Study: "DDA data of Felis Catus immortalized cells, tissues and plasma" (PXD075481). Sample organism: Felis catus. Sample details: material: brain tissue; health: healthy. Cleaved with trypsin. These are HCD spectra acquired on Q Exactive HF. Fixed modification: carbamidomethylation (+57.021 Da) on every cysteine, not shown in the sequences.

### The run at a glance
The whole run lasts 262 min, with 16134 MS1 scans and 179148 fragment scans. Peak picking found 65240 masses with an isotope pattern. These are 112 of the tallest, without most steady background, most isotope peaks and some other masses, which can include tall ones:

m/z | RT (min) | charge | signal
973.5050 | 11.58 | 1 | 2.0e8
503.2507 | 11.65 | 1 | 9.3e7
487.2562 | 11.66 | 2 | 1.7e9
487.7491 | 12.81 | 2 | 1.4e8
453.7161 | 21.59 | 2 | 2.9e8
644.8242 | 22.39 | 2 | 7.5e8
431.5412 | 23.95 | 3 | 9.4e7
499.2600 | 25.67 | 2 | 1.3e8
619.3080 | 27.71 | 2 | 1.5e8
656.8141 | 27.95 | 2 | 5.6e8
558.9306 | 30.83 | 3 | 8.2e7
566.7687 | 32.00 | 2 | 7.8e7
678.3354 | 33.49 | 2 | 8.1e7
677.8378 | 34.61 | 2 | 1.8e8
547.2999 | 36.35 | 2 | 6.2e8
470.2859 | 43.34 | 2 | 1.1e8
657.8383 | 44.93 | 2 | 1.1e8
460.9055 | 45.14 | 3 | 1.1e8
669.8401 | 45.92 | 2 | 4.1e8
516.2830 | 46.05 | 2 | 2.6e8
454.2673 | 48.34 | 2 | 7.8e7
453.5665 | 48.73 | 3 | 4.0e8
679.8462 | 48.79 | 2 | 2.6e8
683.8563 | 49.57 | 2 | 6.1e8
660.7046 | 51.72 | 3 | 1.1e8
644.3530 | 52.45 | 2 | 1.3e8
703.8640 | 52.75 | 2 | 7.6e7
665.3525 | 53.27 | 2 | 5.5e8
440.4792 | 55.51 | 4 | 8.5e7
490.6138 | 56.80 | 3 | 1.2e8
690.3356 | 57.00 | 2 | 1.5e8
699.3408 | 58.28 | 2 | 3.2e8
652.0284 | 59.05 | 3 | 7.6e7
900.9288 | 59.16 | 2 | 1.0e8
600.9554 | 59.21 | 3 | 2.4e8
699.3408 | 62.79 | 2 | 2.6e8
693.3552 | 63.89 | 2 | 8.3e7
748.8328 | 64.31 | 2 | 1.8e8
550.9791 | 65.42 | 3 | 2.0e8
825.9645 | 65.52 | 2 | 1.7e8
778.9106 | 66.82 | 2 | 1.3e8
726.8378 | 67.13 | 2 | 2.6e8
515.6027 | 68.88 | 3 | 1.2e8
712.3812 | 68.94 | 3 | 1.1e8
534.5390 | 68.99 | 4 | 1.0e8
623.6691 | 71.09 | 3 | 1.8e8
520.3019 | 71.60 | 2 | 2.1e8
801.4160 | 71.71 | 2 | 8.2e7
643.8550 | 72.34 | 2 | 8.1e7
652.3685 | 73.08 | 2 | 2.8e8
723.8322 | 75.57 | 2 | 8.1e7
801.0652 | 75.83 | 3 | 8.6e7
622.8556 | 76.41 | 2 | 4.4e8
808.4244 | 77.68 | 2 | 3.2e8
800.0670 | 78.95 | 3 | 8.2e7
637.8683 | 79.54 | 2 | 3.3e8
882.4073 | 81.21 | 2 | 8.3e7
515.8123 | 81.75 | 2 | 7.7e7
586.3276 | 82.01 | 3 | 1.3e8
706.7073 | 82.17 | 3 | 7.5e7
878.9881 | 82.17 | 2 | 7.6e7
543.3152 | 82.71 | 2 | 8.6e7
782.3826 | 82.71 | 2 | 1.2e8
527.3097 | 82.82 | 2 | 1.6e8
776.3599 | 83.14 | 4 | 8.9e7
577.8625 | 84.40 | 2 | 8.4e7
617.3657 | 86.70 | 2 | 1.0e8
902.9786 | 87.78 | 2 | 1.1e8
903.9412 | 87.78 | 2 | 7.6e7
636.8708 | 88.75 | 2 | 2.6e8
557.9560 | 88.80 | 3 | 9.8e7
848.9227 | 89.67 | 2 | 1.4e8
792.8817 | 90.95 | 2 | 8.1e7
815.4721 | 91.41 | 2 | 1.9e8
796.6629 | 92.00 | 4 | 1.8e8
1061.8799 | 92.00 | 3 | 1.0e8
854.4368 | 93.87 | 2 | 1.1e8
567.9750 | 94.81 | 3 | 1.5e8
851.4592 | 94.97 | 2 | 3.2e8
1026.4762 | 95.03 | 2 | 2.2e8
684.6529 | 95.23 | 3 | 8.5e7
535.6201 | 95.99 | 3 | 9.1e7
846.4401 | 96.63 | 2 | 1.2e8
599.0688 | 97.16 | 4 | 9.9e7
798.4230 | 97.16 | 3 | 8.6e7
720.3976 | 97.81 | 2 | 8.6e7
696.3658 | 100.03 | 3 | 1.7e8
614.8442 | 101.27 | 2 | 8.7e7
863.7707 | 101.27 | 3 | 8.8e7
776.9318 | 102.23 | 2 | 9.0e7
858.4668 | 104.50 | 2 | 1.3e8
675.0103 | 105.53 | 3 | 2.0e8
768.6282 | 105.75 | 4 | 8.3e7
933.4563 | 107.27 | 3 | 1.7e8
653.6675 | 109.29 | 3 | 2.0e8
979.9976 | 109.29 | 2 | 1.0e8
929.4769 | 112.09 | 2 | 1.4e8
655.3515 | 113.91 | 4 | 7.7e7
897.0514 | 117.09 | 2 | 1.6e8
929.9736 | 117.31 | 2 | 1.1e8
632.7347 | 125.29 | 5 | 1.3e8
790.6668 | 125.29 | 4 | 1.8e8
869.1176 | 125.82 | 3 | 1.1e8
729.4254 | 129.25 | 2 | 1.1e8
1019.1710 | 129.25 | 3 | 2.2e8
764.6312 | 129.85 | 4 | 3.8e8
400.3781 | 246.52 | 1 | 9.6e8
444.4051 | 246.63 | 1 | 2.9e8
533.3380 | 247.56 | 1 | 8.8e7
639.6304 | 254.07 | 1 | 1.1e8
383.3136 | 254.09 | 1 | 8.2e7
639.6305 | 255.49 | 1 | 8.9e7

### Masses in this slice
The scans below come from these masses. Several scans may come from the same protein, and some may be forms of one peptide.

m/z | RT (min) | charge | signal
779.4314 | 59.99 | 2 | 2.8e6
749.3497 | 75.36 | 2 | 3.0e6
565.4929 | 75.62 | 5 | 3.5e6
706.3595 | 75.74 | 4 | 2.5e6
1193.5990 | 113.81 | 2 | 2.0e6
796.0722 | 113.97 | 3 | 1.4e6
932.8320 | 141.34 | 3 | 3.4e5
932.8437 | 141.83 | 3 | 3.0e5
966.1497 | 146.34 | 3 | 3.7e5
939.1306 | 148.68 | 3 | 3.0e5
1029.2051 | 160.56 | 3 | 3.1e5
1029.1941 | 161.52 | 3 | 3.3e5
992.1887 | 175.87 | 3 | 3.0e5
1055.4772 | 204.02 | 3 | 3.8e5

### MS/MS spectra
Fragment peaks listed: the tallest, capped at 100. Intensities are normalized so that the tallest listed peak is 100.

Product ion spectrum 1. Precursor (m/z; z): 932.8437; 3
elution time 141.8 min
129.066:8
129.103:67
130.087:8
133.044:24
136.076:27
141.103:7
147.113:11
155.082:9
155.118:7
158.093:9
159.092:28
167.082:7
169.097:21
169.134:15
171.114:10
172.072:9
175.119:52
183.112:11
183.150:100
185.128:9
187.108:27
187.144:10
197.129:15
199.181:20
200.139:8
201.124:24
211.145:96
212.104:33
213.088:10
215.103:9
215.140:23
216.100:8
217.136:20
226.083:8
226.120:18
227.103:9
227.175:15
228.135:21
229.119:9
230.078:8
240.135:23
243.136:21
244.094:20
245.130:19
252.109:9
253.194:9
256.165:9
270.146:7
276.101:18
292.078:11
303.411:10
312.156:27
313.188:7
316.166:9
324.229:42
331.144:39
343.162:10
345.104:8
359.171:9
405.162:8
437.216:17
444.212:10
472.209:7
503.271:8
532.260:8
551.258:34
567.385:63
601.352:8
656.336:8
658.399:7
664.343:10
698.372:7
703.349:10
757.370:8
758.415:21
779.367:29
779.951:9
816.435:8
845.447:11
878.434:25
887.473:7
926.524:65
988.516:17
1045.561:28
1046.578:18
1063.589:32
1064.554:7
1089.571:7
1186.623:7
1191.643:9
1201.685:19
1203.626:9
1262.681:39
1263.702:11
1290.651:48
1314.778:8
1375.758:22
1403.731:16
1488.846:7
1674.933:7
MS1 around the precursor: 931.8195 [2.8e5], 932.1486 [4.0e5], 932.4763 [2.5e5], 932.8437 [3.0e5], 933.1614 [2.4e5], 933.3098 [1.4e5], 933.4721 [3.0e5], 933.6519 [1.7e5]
Candidate sequences: {"DVPIIIDADGLWLIAQHPALIHGYR": "very high"}
Peak labels: y1 175.119; y4 532.260; y8 926.524; y9 1063.589; y10 1191.643; y11 1262.681; y12 1375.758; y13 1488.846; y14 1674.933; b2 215.103; b3 312.156; y1-NH3 158.093; y19-H2O++ 1064.554; a2 187.108; internal ADG 244.094; internal IAQ 313.188; internal PII 324.229; imm(Y) 136.076; imm(W) 159.092

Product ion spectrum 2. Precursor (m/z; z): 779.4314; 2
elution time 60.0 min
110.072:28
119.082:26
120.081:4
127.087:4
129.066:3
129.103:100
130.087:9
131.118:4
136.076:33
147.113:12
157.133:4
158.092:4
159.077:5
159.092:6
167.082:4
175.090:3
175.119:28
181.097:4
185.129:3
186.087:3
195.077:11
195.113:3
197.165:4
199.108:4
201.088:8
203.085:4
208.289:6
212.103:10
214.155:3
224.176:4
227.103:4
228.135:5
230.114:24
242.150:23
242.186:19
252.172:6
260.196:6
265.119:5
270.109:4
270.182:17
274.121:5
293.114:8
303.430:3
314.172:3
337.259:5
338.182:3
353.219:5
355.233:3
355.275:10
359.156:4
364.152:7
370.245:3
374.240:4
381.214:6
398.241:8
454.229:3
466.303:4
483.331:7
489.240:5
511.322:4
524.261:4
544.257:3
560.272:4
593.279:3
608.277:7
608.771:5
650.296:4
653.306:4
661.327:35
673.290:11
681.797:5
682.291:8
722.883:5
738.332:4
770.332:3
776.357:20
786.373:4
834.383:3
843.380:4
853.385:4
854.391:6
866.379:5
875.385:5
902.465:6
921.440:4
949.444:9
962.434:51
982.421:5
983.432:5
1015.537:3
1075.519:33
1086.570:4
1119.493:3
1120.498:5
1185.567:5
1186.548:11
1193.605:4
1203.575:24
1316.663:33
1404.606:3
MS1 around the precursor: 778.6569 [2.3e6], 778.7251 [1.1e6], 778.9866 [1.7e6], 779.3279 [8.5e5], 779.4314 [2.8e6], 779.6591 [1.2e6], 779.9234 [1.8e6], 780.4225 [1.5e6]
Candidate sequences: {"IKLQIWDTAGQER": "moderate", "IKIQLWDTAGQER": "very low", "IKLQLWDTAGQER": "very low"}
Peak labels (top candidate): y1 175.119; y4 489.240; y6 661.327; y7 776.357; y8 962.434; y9 1075.519; y10 1203.575; y11 1316.663; y12++ 722.883; b2 242.186; b3 355.275; b4 483.331; y1-NH3 158.092; y10-H2O 1185.567; y10-NH3 1186.548; b2-H2O 224.176; b3-H2O 337.259; b4-NH3 466.303; internal LQI 355.233; internal KLQ 370.245; imm(W) 159.092
Probable co-eluting peptide: TQYEAMAASNM[Oxidation]HEAEEWYR, charge 3, m/z 778.32; its peaks: b2 230.114; y2 338.182; y3 524.261; y4 653.306; y6 853.385; b8 866.379; y8 1119.493

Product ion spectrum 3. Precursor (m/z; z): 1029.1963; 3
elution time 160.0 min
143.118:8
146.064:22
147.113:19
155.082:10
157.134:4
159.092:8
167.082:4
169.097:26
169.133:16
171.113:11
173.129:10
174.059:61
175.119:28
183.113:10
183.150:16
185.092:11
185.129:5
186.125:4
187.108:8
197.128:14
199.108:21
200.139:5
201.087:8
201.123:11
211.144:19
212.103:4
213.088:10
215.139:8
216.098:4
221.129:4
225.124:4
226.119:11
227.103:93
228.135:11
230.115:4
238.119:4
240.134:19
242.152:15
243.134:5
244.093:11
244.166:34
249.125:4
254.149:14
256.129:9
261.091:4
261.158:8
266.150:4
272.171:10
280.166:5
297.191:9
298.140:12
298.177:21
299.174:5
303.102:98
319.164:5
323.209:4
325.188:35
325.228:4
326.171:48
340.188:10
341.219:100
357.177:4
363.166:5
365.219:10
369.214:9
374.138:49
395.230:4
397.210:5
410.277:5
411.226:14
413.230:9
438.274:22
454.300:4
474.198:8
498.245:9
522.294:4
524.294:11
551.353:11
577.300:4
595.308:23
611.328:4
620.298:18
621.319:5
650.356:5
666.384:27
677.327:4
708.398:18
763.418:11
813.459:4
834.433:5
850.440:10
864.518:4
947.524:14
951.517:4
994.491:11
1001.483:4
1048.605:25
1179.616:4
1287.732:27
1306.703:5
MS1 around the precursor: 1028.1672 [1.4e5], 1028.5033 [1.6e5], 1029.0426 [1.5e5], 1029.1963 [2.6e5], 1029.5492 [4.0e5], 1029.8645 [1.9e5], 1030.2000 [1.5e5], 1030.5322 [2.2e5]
Candidate sequences: {"[Acetyl]-MEAPEVPVGALLDFGTEPAAPSPLEALPPK": "high"}
Peak labels: y1 147.113; y2 244.166; y3 341.219; y3++ 171.113; y4 454.300; y8 864.518; y10 1048.605; y13 1287.732; b1 174.059; b2 303.102; b3 374.138; y3-H2O 323.209; a1 146.064; internal VGA 228.135; internal APS-H2O 238.119; internal PAA 240.134; internal GAL 242.152; internal PVG 254.149; internal APS 256.129; internal SPL-H2O 280.166; internal EAP 298.140; internal SPL 298.177; internal PVGA 325.188; internal PEV 326.171; internal PLE 340.188; internal PSPL 395.230; internal APEV 397.210; internal PLEA 411.226; internal PVGAL 438.274; internal PEVPV 522.294; internal PVGALL 551.353; internal PSPLEA 595.308

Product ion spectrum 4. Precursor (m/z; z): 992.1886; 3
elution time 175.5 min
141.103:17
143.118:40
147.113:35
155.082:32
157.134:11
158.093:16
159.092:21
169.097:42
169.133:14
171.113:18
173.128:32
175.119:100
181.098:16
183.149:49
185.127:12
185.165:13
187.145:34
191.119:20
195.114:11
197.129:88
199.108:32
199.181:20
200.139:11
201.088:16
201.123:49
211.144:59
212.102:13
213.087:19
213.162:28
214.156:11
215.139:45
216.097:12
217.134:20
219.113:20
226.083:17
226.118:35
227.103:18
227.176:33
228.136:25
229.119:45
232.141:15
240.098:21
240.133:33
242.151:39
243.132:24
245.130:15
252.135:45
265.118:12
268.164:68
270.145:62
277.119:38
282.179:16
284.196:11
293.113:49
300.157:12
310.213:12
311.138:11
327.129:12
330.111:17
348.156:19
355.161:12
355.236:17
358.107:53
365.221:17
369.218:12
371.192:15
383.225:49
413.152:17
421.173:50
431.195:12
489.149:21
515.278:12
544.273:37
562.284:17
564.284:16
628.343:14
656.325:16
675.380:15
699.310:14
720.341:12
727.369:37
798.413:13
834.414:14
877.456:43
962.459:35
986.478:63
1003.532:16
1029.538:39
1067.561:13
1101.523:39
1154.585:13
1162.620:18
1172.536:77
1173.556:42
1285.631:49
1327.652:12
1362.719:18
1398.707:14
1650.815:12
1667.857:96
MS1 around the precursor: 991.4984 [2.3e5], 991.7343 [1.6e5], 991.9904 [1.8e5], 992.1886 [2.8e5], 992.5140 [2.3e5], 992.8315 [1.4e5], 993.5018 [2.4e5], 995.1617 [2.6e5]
Candidate sequences: {"LTAFELVYEQIPATLIADSTAAAAMAHR": "high"}
Peak labels: y1 175.119; y6 656.325; y7 727.369; y8 798.413; y10 986.478; y11 1101.523; y12 1172.536; y13 1285.631; y14 1398.707; y17 1667.857; y17++ 834.414; b2 215.139; b5 562.284; b6 675.380; y1-NH3 158.093; y17-NH3 1650.815; b2-H2O 197.129; b3-H2O 268.164; b5-H2O 544.273; a2 187.145; internal PAT-H2O 252.135; internal PAT 270.145; internal IPA 282.179; internal IAD 300.157; internal AFE 348.156; internal EQI 371.192; internal YEQ 421.173

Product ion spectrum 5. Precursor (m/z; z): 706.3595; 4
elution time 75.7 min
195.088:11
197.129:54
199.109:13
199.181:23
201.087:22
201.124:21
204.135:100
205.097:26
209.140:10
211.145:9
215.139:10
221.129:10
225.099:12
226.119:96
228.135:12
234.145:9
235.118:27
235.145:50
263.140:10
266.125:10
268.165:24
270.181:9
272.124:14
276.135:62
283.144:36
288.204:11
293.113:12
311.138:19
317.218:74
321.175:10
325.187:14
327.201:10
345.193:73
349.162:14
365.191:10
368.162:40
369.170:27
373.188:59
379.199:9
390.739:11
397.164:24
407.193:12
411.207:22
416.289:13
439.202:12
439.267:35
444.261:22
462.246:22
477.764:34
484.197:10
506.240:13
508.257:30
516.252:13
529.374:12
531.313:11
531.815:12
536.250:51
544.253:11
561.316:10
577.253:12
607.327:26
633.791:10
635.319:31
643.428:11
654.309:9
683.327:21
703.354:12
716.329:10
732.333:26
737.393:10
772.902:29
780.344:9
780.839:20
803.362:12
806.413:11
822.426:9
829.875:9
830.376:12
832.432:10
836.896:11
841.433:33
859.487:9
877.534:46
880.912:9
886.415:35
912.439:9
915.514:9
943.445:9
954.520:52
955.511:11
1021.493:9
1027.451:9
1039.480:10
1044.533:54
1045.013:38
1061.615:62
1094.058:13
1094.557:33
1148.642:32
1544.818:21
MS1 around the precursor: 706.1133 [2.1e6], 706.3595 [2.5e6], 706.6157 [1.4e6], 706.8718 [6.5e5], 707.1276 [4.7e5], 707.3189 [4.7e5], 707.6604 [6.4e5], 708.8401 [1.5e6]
Candidate sequences: {"VPAGFYVGSYVHGAMHSPSPHNLVLGK as its M+1 isotope": "very high"}
Peak labels: y2 204.135; y3 317.218; y4 416.289; y5 529.374; y7++ 390.739; y8 877.534; y8++ 439.267; y10 1061.615; y10++ 531.313; y11 1148.642; y15 1544.818; y15++ 772.902; y16++ 841.433; y20++ 1044.533; y21++ 1094.058; b2 197.129; b3 268.165; b4 325.187; b6 635.319; b14++ 703.354; b17++ 880.912; b20++ 1021.493; y16-H2O++ 832.432; a6 607.327; internal PAG 226.119; internal HGA 266.125; internal VLG 270.181; internal SPS 272.124; internal AGF 276.135; internal NLV 327.201; internal PHN 349.162; internal HNL 365.191; internal GFY 368.162; internal PAGF 373.188; internal HGAM 397.164; internal YVGS 407.193; internal AGFY 439.202; internal PHNL 462.246; internal PAGFY 536.250; internal PHNLV 561.316; y10++ isotope 531.815; y21++ isotope 1094.557

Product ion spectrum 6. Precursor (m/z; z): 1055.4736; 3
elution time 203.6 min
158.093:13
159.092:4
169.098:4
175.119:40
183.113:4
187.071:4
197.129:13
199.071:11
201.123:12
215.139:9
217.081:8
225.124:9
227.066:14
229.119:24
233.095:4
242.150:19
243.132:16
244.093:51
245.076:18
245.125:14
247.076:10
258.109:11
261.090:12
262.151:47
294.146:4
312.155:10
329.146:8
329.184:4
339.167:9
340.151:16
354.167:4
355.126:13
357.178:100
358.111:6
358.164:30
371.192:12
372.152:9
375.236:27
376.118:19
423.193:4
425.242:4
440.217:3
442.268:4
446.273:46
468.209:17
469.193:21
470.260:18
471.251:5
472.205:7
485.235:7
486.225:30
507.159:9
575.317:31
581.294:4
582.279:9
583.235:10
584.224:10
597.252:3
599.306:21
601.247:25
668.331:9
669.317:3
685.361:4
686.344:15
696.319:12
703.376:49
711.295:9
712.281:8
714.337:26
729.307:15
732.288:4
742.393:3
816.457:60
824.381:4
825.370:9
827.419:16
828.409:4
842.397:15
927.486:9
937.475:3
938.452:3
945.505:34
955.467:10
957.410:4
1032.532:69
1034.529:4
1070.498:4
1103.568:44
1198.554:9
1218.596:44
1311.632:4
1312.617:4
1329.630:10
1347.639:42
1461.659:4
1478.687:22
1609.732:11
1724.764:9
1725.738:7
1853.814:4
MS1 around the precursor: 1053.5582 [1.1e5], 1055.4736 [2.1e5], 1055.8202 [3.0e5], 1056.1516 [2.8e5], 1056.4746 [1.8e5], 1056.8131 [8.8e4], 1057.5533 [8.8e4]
Candidate sequences: {"IDQIEDLQDQLEDMMEDASEIQEALSR": "very high"}
Peak labels: y1 175.119; y2 262.151; y3 375.236; y4 446.273; y5 575.317; y6 703.376; y7 816.457; y8 945.505; y9 1032.532; y10 1103.568; y11 1218.596; y12 1347.639; y13 1478.687; y14 1609.732; y15 1724.764; y16 1853.814; b2 229.119; b3 357.178; b4 470.260; b5 599.306; b6 714.337; b7 827.419; b8 955.467; b9 1070.498; b10 1198.554; b11 1311.632; y1-NH3 158.093; y2-NH3 245.125; y6-H2O 685.361; y6-NH3 686.344; y8-H2O 927.486; y12-H2O 1329.630; y13-NH3 1461.659; b3-H2O 339.167; b3-NH3 340.151; b5-H2O 581.294; b5-NH3 582.279; b6-H2O 696.319; b8-H2O 937.475; b8-NH3 938.452; a2 201.123; a3 329.184; a4 442.268; internal DA 187.071; internal SE-H2O 199.071; internal IE-CO 215.139; internal SE 217.081; internal IE-H2O 225.124; internal ED-H2O 227.066; internal ME-CO 233.095; internal QI 242.150; internal IE 243.132; internal DQ 244.093; internal ED 245.076; internal DM 247.076; internal QE 258.109; internal ME 261.090; internal QEA 329.146; internal IED 358.164; internal QIE 371.192; internal QDQ 372.152; internal EDM 376.118; internal DLQD 472.205; internal LQDQ 485.235; internal EDMM 507.159

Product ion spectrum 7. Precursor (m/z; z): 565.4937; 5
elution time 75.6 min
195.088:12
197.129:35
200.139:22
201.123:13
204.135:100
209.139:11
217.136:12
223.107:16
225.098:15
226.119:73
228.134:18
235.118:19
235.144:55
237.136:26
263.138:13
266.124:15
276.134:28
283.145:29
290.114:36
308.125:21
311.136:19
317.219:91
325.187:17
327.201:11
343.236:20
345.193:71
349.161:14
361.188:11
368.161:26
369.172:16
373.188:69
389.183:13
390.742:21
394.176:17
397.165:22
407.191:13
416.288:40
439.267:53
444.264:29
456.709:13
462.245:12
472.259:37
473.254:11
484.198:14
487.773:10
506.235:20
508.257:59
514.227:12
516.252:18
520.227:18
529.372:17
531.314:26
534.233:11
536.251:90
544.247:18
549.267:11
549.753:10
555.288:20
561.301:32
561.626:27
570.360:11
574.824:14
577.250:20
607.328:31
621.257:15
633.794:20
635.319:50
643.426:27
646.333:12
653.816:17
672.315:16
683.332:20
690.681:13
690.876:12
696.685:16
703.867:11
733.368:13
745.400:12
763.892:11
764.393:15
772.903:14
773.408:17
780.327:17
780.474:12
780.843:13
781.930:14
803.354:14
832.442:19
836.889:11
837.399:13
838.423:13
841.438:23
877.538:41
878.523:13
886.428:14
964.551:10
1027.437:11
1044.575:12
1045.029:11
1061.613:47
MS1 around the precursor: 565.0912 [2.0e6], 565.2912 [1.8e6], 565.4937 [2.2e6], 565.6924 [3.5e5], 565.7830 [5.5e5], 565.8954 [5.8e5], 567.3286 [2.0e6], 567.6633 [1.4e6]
Candidate sequences: {"VPAGFYVGSYVHGAMHSPSPHNLVLGK as its M+2 isotope": "very high"}
Peak labels: y2 204.135; y3 317.219; y4 416.288; y5 529.372; y6 643.426; y7 780.474; y7++ 390.742; y8 877.538; y8++ 439.267; y9 964.551; y10 1061.613; y10++ 531.314; y11++ 574.824; y15++ 772.903; y16++ 841.438; y16+++ 561.301; y20+++ 696.685; b2 197.129; b4 325.187; b5 472.259; b6 635.319; b16++ 837.399; y10-NH3 1044.575; y15-H2O++ 763.892; y15-NH3++ 764.393; y16-H2O++ 832.442; b8-H2O 773.408; a5 444.264; a6 607.328; internal PAG 226.119; internal HGA 266.124; internal AGF 276.134; internal GSY-H2O 290.114; internal GSY 308.125; internal NLV 327.201; internal PHN 349.161; internal GFY 368.161; internal PAGF 373.188; internal HGAM 397.165; internal YVGS 407.191; internal PHNL 462.245; internal PAGFY 536.251; internal PSPHNL 646.333

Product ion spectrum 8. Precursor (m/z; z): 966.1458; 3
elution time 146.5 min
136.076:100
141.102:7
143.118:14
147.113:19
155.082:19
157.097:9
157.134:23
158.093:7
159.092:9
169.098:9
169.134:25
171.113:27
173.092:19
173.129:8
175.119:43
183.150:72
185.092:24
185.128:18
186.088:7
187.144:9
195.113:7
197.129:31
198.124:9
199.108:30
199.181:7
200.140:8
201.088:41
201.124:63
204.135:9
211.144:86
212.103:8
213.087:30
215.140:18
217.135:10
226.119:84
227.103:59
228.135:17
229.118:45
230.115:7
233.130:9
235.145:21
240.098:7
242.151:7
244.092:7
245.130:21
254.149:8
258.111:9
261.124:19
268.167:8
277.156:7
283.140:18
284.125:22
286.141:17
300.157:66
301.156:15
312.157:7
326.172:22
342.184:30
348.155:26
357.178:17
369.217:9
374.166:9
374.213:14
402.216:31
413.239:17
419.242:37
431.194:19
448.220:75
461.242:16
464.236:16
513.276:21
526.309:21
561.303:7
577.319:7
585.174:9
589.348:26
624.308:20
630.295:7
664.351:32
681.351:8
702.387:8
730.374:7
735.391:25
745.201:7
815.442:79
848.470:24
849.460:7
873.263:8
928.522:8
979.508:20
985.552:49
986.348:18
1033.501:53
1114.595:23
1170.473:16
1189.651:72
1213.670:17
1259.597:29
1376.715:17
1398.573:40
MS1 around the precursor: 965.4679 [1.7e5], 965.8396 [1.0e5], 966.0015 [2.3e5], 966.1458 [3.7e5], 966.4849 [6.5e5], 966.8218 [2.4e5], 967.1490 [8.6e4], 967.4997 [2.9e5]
Candidate sequences: {"DIAILQCHGDCDPLVPLMIASLTSEK": "high"}
Peak labels: y1 147.113; y4 464.236; y5 577.319; y6 664.351; y7 735.391; y8 848.470; y9 979.508; y11 1189.651; b2 229.118; b3 300.157; b4 413.239; b12 1398.573; y3-H2O++ 173.092; y19-NH3++ 1033.501; a2 201.124; internal DPL 326.172; internal PLM 342.184; internal PLMIA 526.309

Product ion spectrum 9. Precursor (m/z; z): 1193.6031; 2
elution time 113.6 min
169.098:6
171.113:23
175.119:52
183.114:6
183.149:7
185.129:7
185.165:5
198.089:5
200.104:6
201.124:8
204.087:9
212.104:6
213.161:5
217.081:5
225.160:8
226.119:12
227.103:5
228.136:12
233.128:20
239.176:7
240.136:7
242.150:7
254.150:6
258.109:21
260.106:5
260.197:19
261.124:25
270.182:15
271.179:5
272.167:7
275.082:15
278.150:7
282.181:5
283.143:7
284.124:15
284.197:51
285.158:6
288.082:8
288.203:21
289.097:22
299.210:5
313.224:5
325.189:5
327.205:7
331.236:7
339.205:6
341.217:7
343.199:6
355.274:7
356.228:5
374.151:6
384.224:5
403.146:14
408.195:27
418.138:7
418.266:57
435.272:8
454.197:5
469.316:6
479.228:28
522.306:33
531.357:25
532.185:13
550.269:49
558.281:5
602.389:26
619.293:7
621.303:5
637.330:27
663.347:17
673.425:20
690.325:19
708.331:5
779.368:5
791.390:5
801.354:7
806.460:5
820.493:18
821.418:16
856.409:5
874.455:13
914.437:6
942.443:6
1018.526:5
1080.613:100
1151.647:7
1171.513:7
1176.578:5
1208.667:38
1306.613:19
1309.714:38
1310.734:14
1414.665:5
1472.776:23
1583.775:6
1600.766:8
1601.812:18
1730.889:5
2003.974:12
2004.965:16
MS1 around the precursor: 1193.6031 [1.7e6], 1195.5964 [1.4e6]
Candidate sequences: {"IGIVGGCQEYTGAPYFAAISALK": "very high"}
Peak labels: y2 260.197; y3 331.236; y4 418.266; y5 531.357; y6 602.389; y7 673.425; y8 820.493; y10 1080.613; y11 1151.647; y12 1208.667; y13 1309.714; y14 1472.776; y15 1601.812; y19 2003.974; b2 171.113; b3 284.197; b9 914.437; b13 1306.613; y3-H2O 313.224; internal GAP 226.119; internal GIV 270.182; internal GGC 275.082; internal GIVG 327.205; internal AAIS 343.199; internal VGGC 374.151; internal PYF 408.195; internal CQE 418.138; internal APYF 479.228; internal PYFAA 550.269; internal PYFAAI 663.347; y19 isotope 2004.965

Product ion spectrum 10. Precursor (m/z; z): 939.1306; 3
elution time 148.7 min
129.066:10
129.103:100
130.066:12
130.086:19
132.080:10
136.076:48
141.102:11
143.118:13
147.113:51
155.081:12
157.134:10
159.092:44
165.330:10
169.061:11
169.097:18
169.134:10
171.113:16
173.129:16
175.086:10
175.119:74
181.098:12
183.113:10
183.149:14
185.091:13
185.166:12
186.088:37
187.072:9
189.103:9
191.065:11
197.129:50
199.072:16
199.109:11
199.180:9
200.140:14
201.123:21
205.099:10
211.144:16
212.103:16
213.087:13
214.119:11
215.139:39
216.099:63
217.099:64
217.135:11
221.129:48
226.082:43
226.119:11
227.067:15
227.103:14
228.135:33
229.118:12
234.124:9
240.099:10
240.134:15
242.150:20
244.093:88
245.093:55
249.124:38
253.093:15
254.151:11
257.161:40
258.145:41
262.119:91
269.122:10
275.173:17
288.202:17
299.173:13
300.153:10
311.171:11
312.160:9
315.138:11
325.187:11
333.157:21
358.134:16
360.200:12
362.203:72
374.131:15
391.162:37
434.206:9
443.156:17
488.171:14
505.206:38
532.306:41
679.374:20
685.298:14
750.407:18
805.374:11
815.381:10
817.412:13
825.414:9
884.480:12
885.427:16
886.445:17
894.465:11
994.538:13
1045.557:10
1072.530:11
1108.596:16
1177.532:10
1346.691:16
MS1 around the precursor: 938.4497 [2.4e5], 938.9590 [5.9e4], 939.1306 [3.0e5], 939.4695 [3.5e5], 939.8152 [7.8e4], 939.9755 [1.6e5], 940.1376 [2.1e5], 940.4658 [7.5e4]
Candidate sequences: {"FNENITFGQLGTFTHNMLAFGLSQK": "very high"}
Peak labels: y1 147.113; y2 275.173; y3 362.203; y5 532.306; y6 679.374; y7 750.407; y9 994.538; y10 1108.596; y12 1346.691; b2 262.119; b3 391.162; b4 505.206; y1-H2O 129.103; y1-NH3 130.086; y2-H2O 257.161; y2-NH3 258.145; y15-H2O++ 817.412; b2-NH3 245.093; b3-NH3 374.131; b4-NH3 488.171; a2 234.124; internal GQL 299.173; internal FGQ 333.157; internal NEN 358.134; internal TFGQ 434.206

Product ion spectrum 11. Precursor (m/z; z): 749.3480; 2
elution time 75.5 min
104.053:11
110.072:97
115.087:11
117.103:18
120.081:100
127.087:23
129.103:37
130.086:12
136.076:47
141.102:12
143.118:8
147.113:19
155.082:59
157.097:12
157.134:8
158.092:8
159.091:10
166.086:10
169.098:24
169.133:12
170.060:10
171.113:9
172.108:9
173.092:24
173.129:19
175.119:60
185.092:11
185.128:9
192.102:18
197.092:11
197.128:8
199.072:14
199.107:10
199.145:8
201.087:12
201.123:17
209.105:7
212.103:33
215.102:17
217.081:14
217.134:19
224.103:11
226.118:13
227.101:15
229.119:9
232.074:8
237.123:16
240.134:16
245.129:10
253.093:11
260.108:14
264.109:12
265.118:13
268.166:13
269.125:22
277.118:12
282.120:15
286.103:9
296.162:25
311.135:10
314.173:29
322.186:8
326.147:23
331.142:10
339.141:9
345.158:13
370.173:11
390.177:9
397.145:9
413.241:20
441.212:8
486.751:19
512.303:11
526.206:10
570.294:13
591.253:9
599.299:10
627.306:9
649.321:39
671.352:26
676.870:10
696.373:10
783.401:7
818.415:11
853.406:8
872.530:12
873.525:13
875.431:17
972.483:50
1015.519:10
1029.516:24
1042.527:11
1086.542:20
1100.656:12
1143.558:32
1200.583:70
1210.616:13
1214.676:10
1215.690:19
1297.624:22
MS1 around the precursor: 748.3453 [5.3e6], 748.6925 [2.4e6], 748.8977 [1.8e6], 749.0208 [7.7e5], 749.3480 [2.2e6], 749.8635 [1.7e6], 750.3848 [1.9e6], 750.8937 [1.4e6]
Candidate sequences: {"AEPGGGGPGFTFTFR": "high"}
Peak labels: y1 175.119; y2 322.186; y4 570.294; y5 671.352; y6 818.415; y7 875.431; y8 972.483; y8++ 486.751; y9 1029.516; y10 1086.542; y11 1143.558; y12 1200.583; y13 1297.624; y13++ 649.321; b2 201.087; y1-NH3 158.092; a2 173.092; internal PGG 212.103; internal PGGG 269.125; internal PGGGG 326.147; imm(F) 120.081

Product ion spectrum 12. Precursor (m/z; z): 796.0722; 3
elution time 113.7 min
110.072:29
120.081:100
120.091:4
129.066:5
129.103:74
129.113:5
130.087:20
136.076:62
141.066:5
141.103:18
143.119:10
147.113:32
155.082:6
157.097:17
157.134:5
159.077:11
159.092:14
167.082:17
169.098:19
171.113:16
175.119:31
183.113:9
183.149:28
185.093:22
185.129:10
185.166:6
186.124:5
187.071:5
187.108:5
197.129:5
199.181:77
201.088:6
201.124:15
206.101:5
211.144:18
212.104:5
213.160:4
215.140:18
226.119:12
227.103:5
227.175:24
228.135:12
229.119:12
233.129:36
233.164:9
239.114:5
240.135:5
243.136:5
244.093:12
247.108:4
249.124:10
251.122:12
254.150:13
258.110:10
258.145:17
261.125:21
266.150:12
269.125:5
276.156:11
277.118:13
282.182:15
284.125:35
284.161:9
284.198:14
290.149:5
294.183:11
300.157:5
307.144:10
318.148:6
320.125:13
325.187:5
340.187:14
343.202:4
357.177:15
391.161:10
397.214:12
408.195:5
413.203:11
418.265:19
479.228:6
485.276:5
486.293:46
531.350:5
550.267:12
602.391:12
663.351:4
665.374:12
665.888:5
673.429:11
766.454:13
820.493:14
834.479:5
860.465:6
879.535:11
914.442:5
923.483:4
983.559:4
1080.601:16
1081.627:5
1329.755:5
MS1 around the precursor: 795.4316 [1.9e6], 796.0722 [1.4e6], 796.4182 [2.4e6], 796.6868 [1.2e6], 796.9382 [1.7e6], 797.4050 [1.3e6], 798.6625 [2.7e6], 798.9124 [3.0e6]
The same neutral mass as scan 9, in a different charge state and at about the same time. Shared peaks include that scan's b3, b9, y4, y5, y6, y7, y8 and y10.
Candidate sequences: {"IGIVGGCQEYTGAPYFAAISALK": "very high"}
Peak labels: y1 147.113; y4 418.265; y5 531.350; y6 602.391; y7 673.429; y8 820.493; y9 983.559; y10 1080.601; b2 171.113; b3 284.198; b9 914.442; y1-H2O 129.103; y1-NH3 130.087; y4-NH3++ 201.124; a2 143.119; internal GAP 226.119; internal FAA 290.149; internal PYF 408.195; internal APYF 479.228; internal PYFAA 550.267; internal PYFAAI 663.351; imm(F) 120.081; imm(Y) 136.076

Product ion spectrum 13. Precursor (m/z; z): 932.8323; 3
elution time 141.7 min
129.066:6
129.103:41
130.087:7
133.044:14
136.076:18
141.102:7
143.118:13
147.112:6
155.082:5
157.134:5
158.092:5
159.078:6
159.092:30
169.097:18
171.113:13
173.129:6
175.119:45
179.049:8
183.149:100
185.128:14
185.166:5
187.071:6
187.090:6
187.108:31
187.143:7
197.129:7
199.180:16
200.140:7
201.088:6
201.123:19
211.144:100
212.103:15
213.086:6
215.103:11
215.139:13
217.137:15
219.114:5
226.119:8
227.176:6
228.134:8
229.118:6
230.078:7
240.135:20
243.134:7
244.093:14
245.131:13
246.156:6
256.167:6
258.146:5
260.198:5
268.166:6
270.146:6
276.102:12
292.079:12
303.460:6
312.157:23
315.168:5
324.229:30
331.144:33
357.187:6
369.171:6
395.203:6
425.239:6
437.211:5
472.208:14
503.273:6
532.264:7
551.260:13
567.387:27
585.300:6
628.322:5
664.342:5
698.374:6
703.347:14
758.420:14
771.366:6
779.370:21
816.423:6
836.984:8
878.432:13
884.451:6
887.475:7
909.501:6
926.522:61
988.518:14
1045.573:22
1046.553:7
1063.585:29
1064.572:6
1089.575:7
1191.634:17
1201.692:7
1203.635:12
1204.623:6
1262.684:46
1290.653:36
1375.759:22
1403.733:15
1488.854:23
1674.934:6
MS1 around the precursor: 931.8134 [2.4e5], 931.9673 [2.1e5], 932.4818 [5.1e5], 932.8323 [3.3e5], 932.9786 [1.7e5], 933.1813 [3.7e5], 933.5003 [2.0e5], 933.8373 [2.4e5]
The same precursor as scan 1 and at about the same time. Recurring here: that scan's y4, y8, y9, y10, y11, y12, y13 and y14.
Candidate sequences: {"DVPIIIDADGLWLIAQHPALIHGYR": "very high"}
Peak labels: y1 175.119; y3 395.203; y4 532.264; y6 758.420; y8 926.522; y9 1063.585; y10 1191.634; y11 1262.684; y12 1375.759; y13 1488.854; y14 1674.934; b2 215.103; b3 312.157; b4 425.239; y1-NH3 158.092; y5-NH3 628.322; y8-NH3 909.501; y9-NH3 1046.553; y19-H2O++ 1064.572; b12-H2O 1290.653; b13-H2O 1403.733; a2 187.108; internal ADG 244.093; internal PII 324.229; imm(Y) 136.076; imm(W) 159.092

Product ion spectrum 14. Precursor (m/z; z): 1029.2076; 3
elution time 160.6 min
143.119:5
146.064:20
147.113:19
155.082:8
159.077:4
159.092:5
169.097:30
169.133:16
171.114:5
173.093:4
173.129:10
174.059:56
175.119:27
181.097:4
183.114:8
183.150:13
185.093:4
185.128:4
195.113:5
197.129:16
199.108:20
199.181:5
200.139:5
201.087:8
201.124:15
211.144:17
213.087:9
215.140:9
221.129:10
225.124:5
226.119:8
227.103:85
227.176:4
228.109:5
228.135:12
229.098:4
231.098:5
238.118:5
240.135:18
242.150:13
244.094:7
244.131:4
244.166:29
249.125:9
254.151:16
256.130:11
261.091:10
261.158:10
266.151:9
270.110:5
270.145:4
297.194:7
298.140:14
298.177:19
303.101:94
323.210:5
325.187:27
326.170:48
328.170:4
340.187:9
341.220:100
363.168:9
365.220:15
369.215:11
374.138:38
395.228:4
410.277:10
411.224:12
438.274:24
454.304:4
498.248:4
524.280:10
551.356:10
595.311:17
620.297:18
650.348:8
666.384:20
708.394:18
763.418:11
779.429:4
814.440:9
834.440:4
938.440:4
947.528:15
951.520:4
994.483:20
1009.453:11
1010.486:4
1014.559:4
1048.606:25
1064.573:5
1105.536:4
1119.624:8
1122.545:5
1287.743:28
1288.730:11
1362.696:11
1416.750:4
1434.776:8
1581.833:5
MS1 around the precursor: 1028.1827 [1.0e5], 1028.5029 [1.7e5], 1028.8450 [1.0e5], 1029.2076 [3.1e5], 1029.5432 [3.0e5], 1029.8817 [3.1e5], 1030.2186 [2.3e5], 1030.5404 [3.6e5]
The same precursor as scan 3. Recurring here: scan 3's b3, y1, y2, y3, y3++, y4, y10 and y13.
Candidate sequences: {"[Acetyl]-MEAPEVPVGALLDFGTEPAAPSPLEALPPK": "high"}
Peak labels: y1 147.113; y2 244.166; y3 341.220; y3++ 171.114; y4 454.304; y10 1048.606; y13 1287.743; b1 174.059; b2 303.101; b3 374.138; y3-H2O 323.210; a1 146.064; internal VGA 228.135; internal APS-H2O 238.118; internal PAA 240.135; internal GAL 242.150; internal PVG 254.151; internal APS 256.130; internal EAP 298.140; internal SPL 298.177; internal PVGA 325.187; internal PEV 326.170; internal PLE 340.187; internal PSPL 395.228; internal PLEA 411.224; internal PVGAL 438.274; internal PVGALL 551.356; internal PSPLEA 595.311

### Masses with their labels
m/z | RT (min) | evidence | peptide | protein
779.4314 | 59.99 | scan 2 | IKLQIWDTAGQER (I or L uncertain) | RAB3A
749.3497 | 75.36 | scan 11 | AEPGGGGPGFTFTFR | DNAJB2
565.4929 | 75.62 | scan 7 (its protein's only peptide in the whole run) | VPAGFYVGSYVHGAMHSPSPHNLVLGK as its M+2 isotope | TSFM (rests on one peptide)
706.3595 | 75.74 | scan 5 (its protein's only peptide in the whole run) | VPAGFYVGSYVHGAMHSPSPHNLVLGK as its M+1 isotope | TSFM (rests on one peptide)
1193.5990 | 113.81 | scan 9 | IGIVGGCQEYTGAPYFAAISALK | CARKD
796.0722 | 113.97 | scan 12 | IGIVGGCQEYTGAPYFAAISALK | CARKD
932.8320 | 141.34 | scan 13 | DVPIIIDADGLWLIAQHPALIHGYR | CARKD
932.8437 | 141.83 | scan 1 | DVPIIIDADGLWLIAQHPALIHGYR | CARKD
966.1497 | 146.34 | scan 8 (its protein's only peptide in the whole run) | DIAILQCHGDCDPLVPLMIASLTSEK | PCBP3 (rests on one peptide)
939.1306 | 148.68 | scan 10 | FNENITFGQLGTFTHNMLAFGLSQK | SBF1/SBF2 domain-containing protein (A0ABI7WIA7)
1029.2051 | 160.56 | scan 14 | [Acetyl]-MEAPEVPVGALLDFGTEPAAPSPLEALPPK | SBF1/SBF2 domain-containing protein (A0ABI7WIA7)
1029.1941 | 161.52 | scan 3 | [Acetyl]-MEAPEVPVGALLDFGTEPAAPSPLEALPPK | SBF1/SBF2 domain-containing protein (A0ABI7WIA7)
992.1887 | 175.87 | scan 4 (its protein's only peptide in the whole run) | LTAFELVYEQIPATLIADSTAAAAMAHR | MRI1 (rests on one peptide)
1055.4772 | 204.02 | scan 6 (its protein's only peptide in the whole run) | IDQIEDLQDQLEDMMEDASEIQEALSR | CHMP5 (rests on one peptide)

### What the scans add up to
- Scans 1, 9, 12 and 13: 2 peptides of ATP-dependent (S)-NAD(P)H-hydrate dehydratase (CARKD, A0ABI7WHA6). These scans cover residues 47-69 and 146-170 of its 318 residues.
- Scans 3, 10 and 14: 2 peptides of SBF1/SBF2 domain-containing protein (KIAA0513, A0ABI7WIA7). These scans cover residues 1-30 and 354-378 of its 411 residues.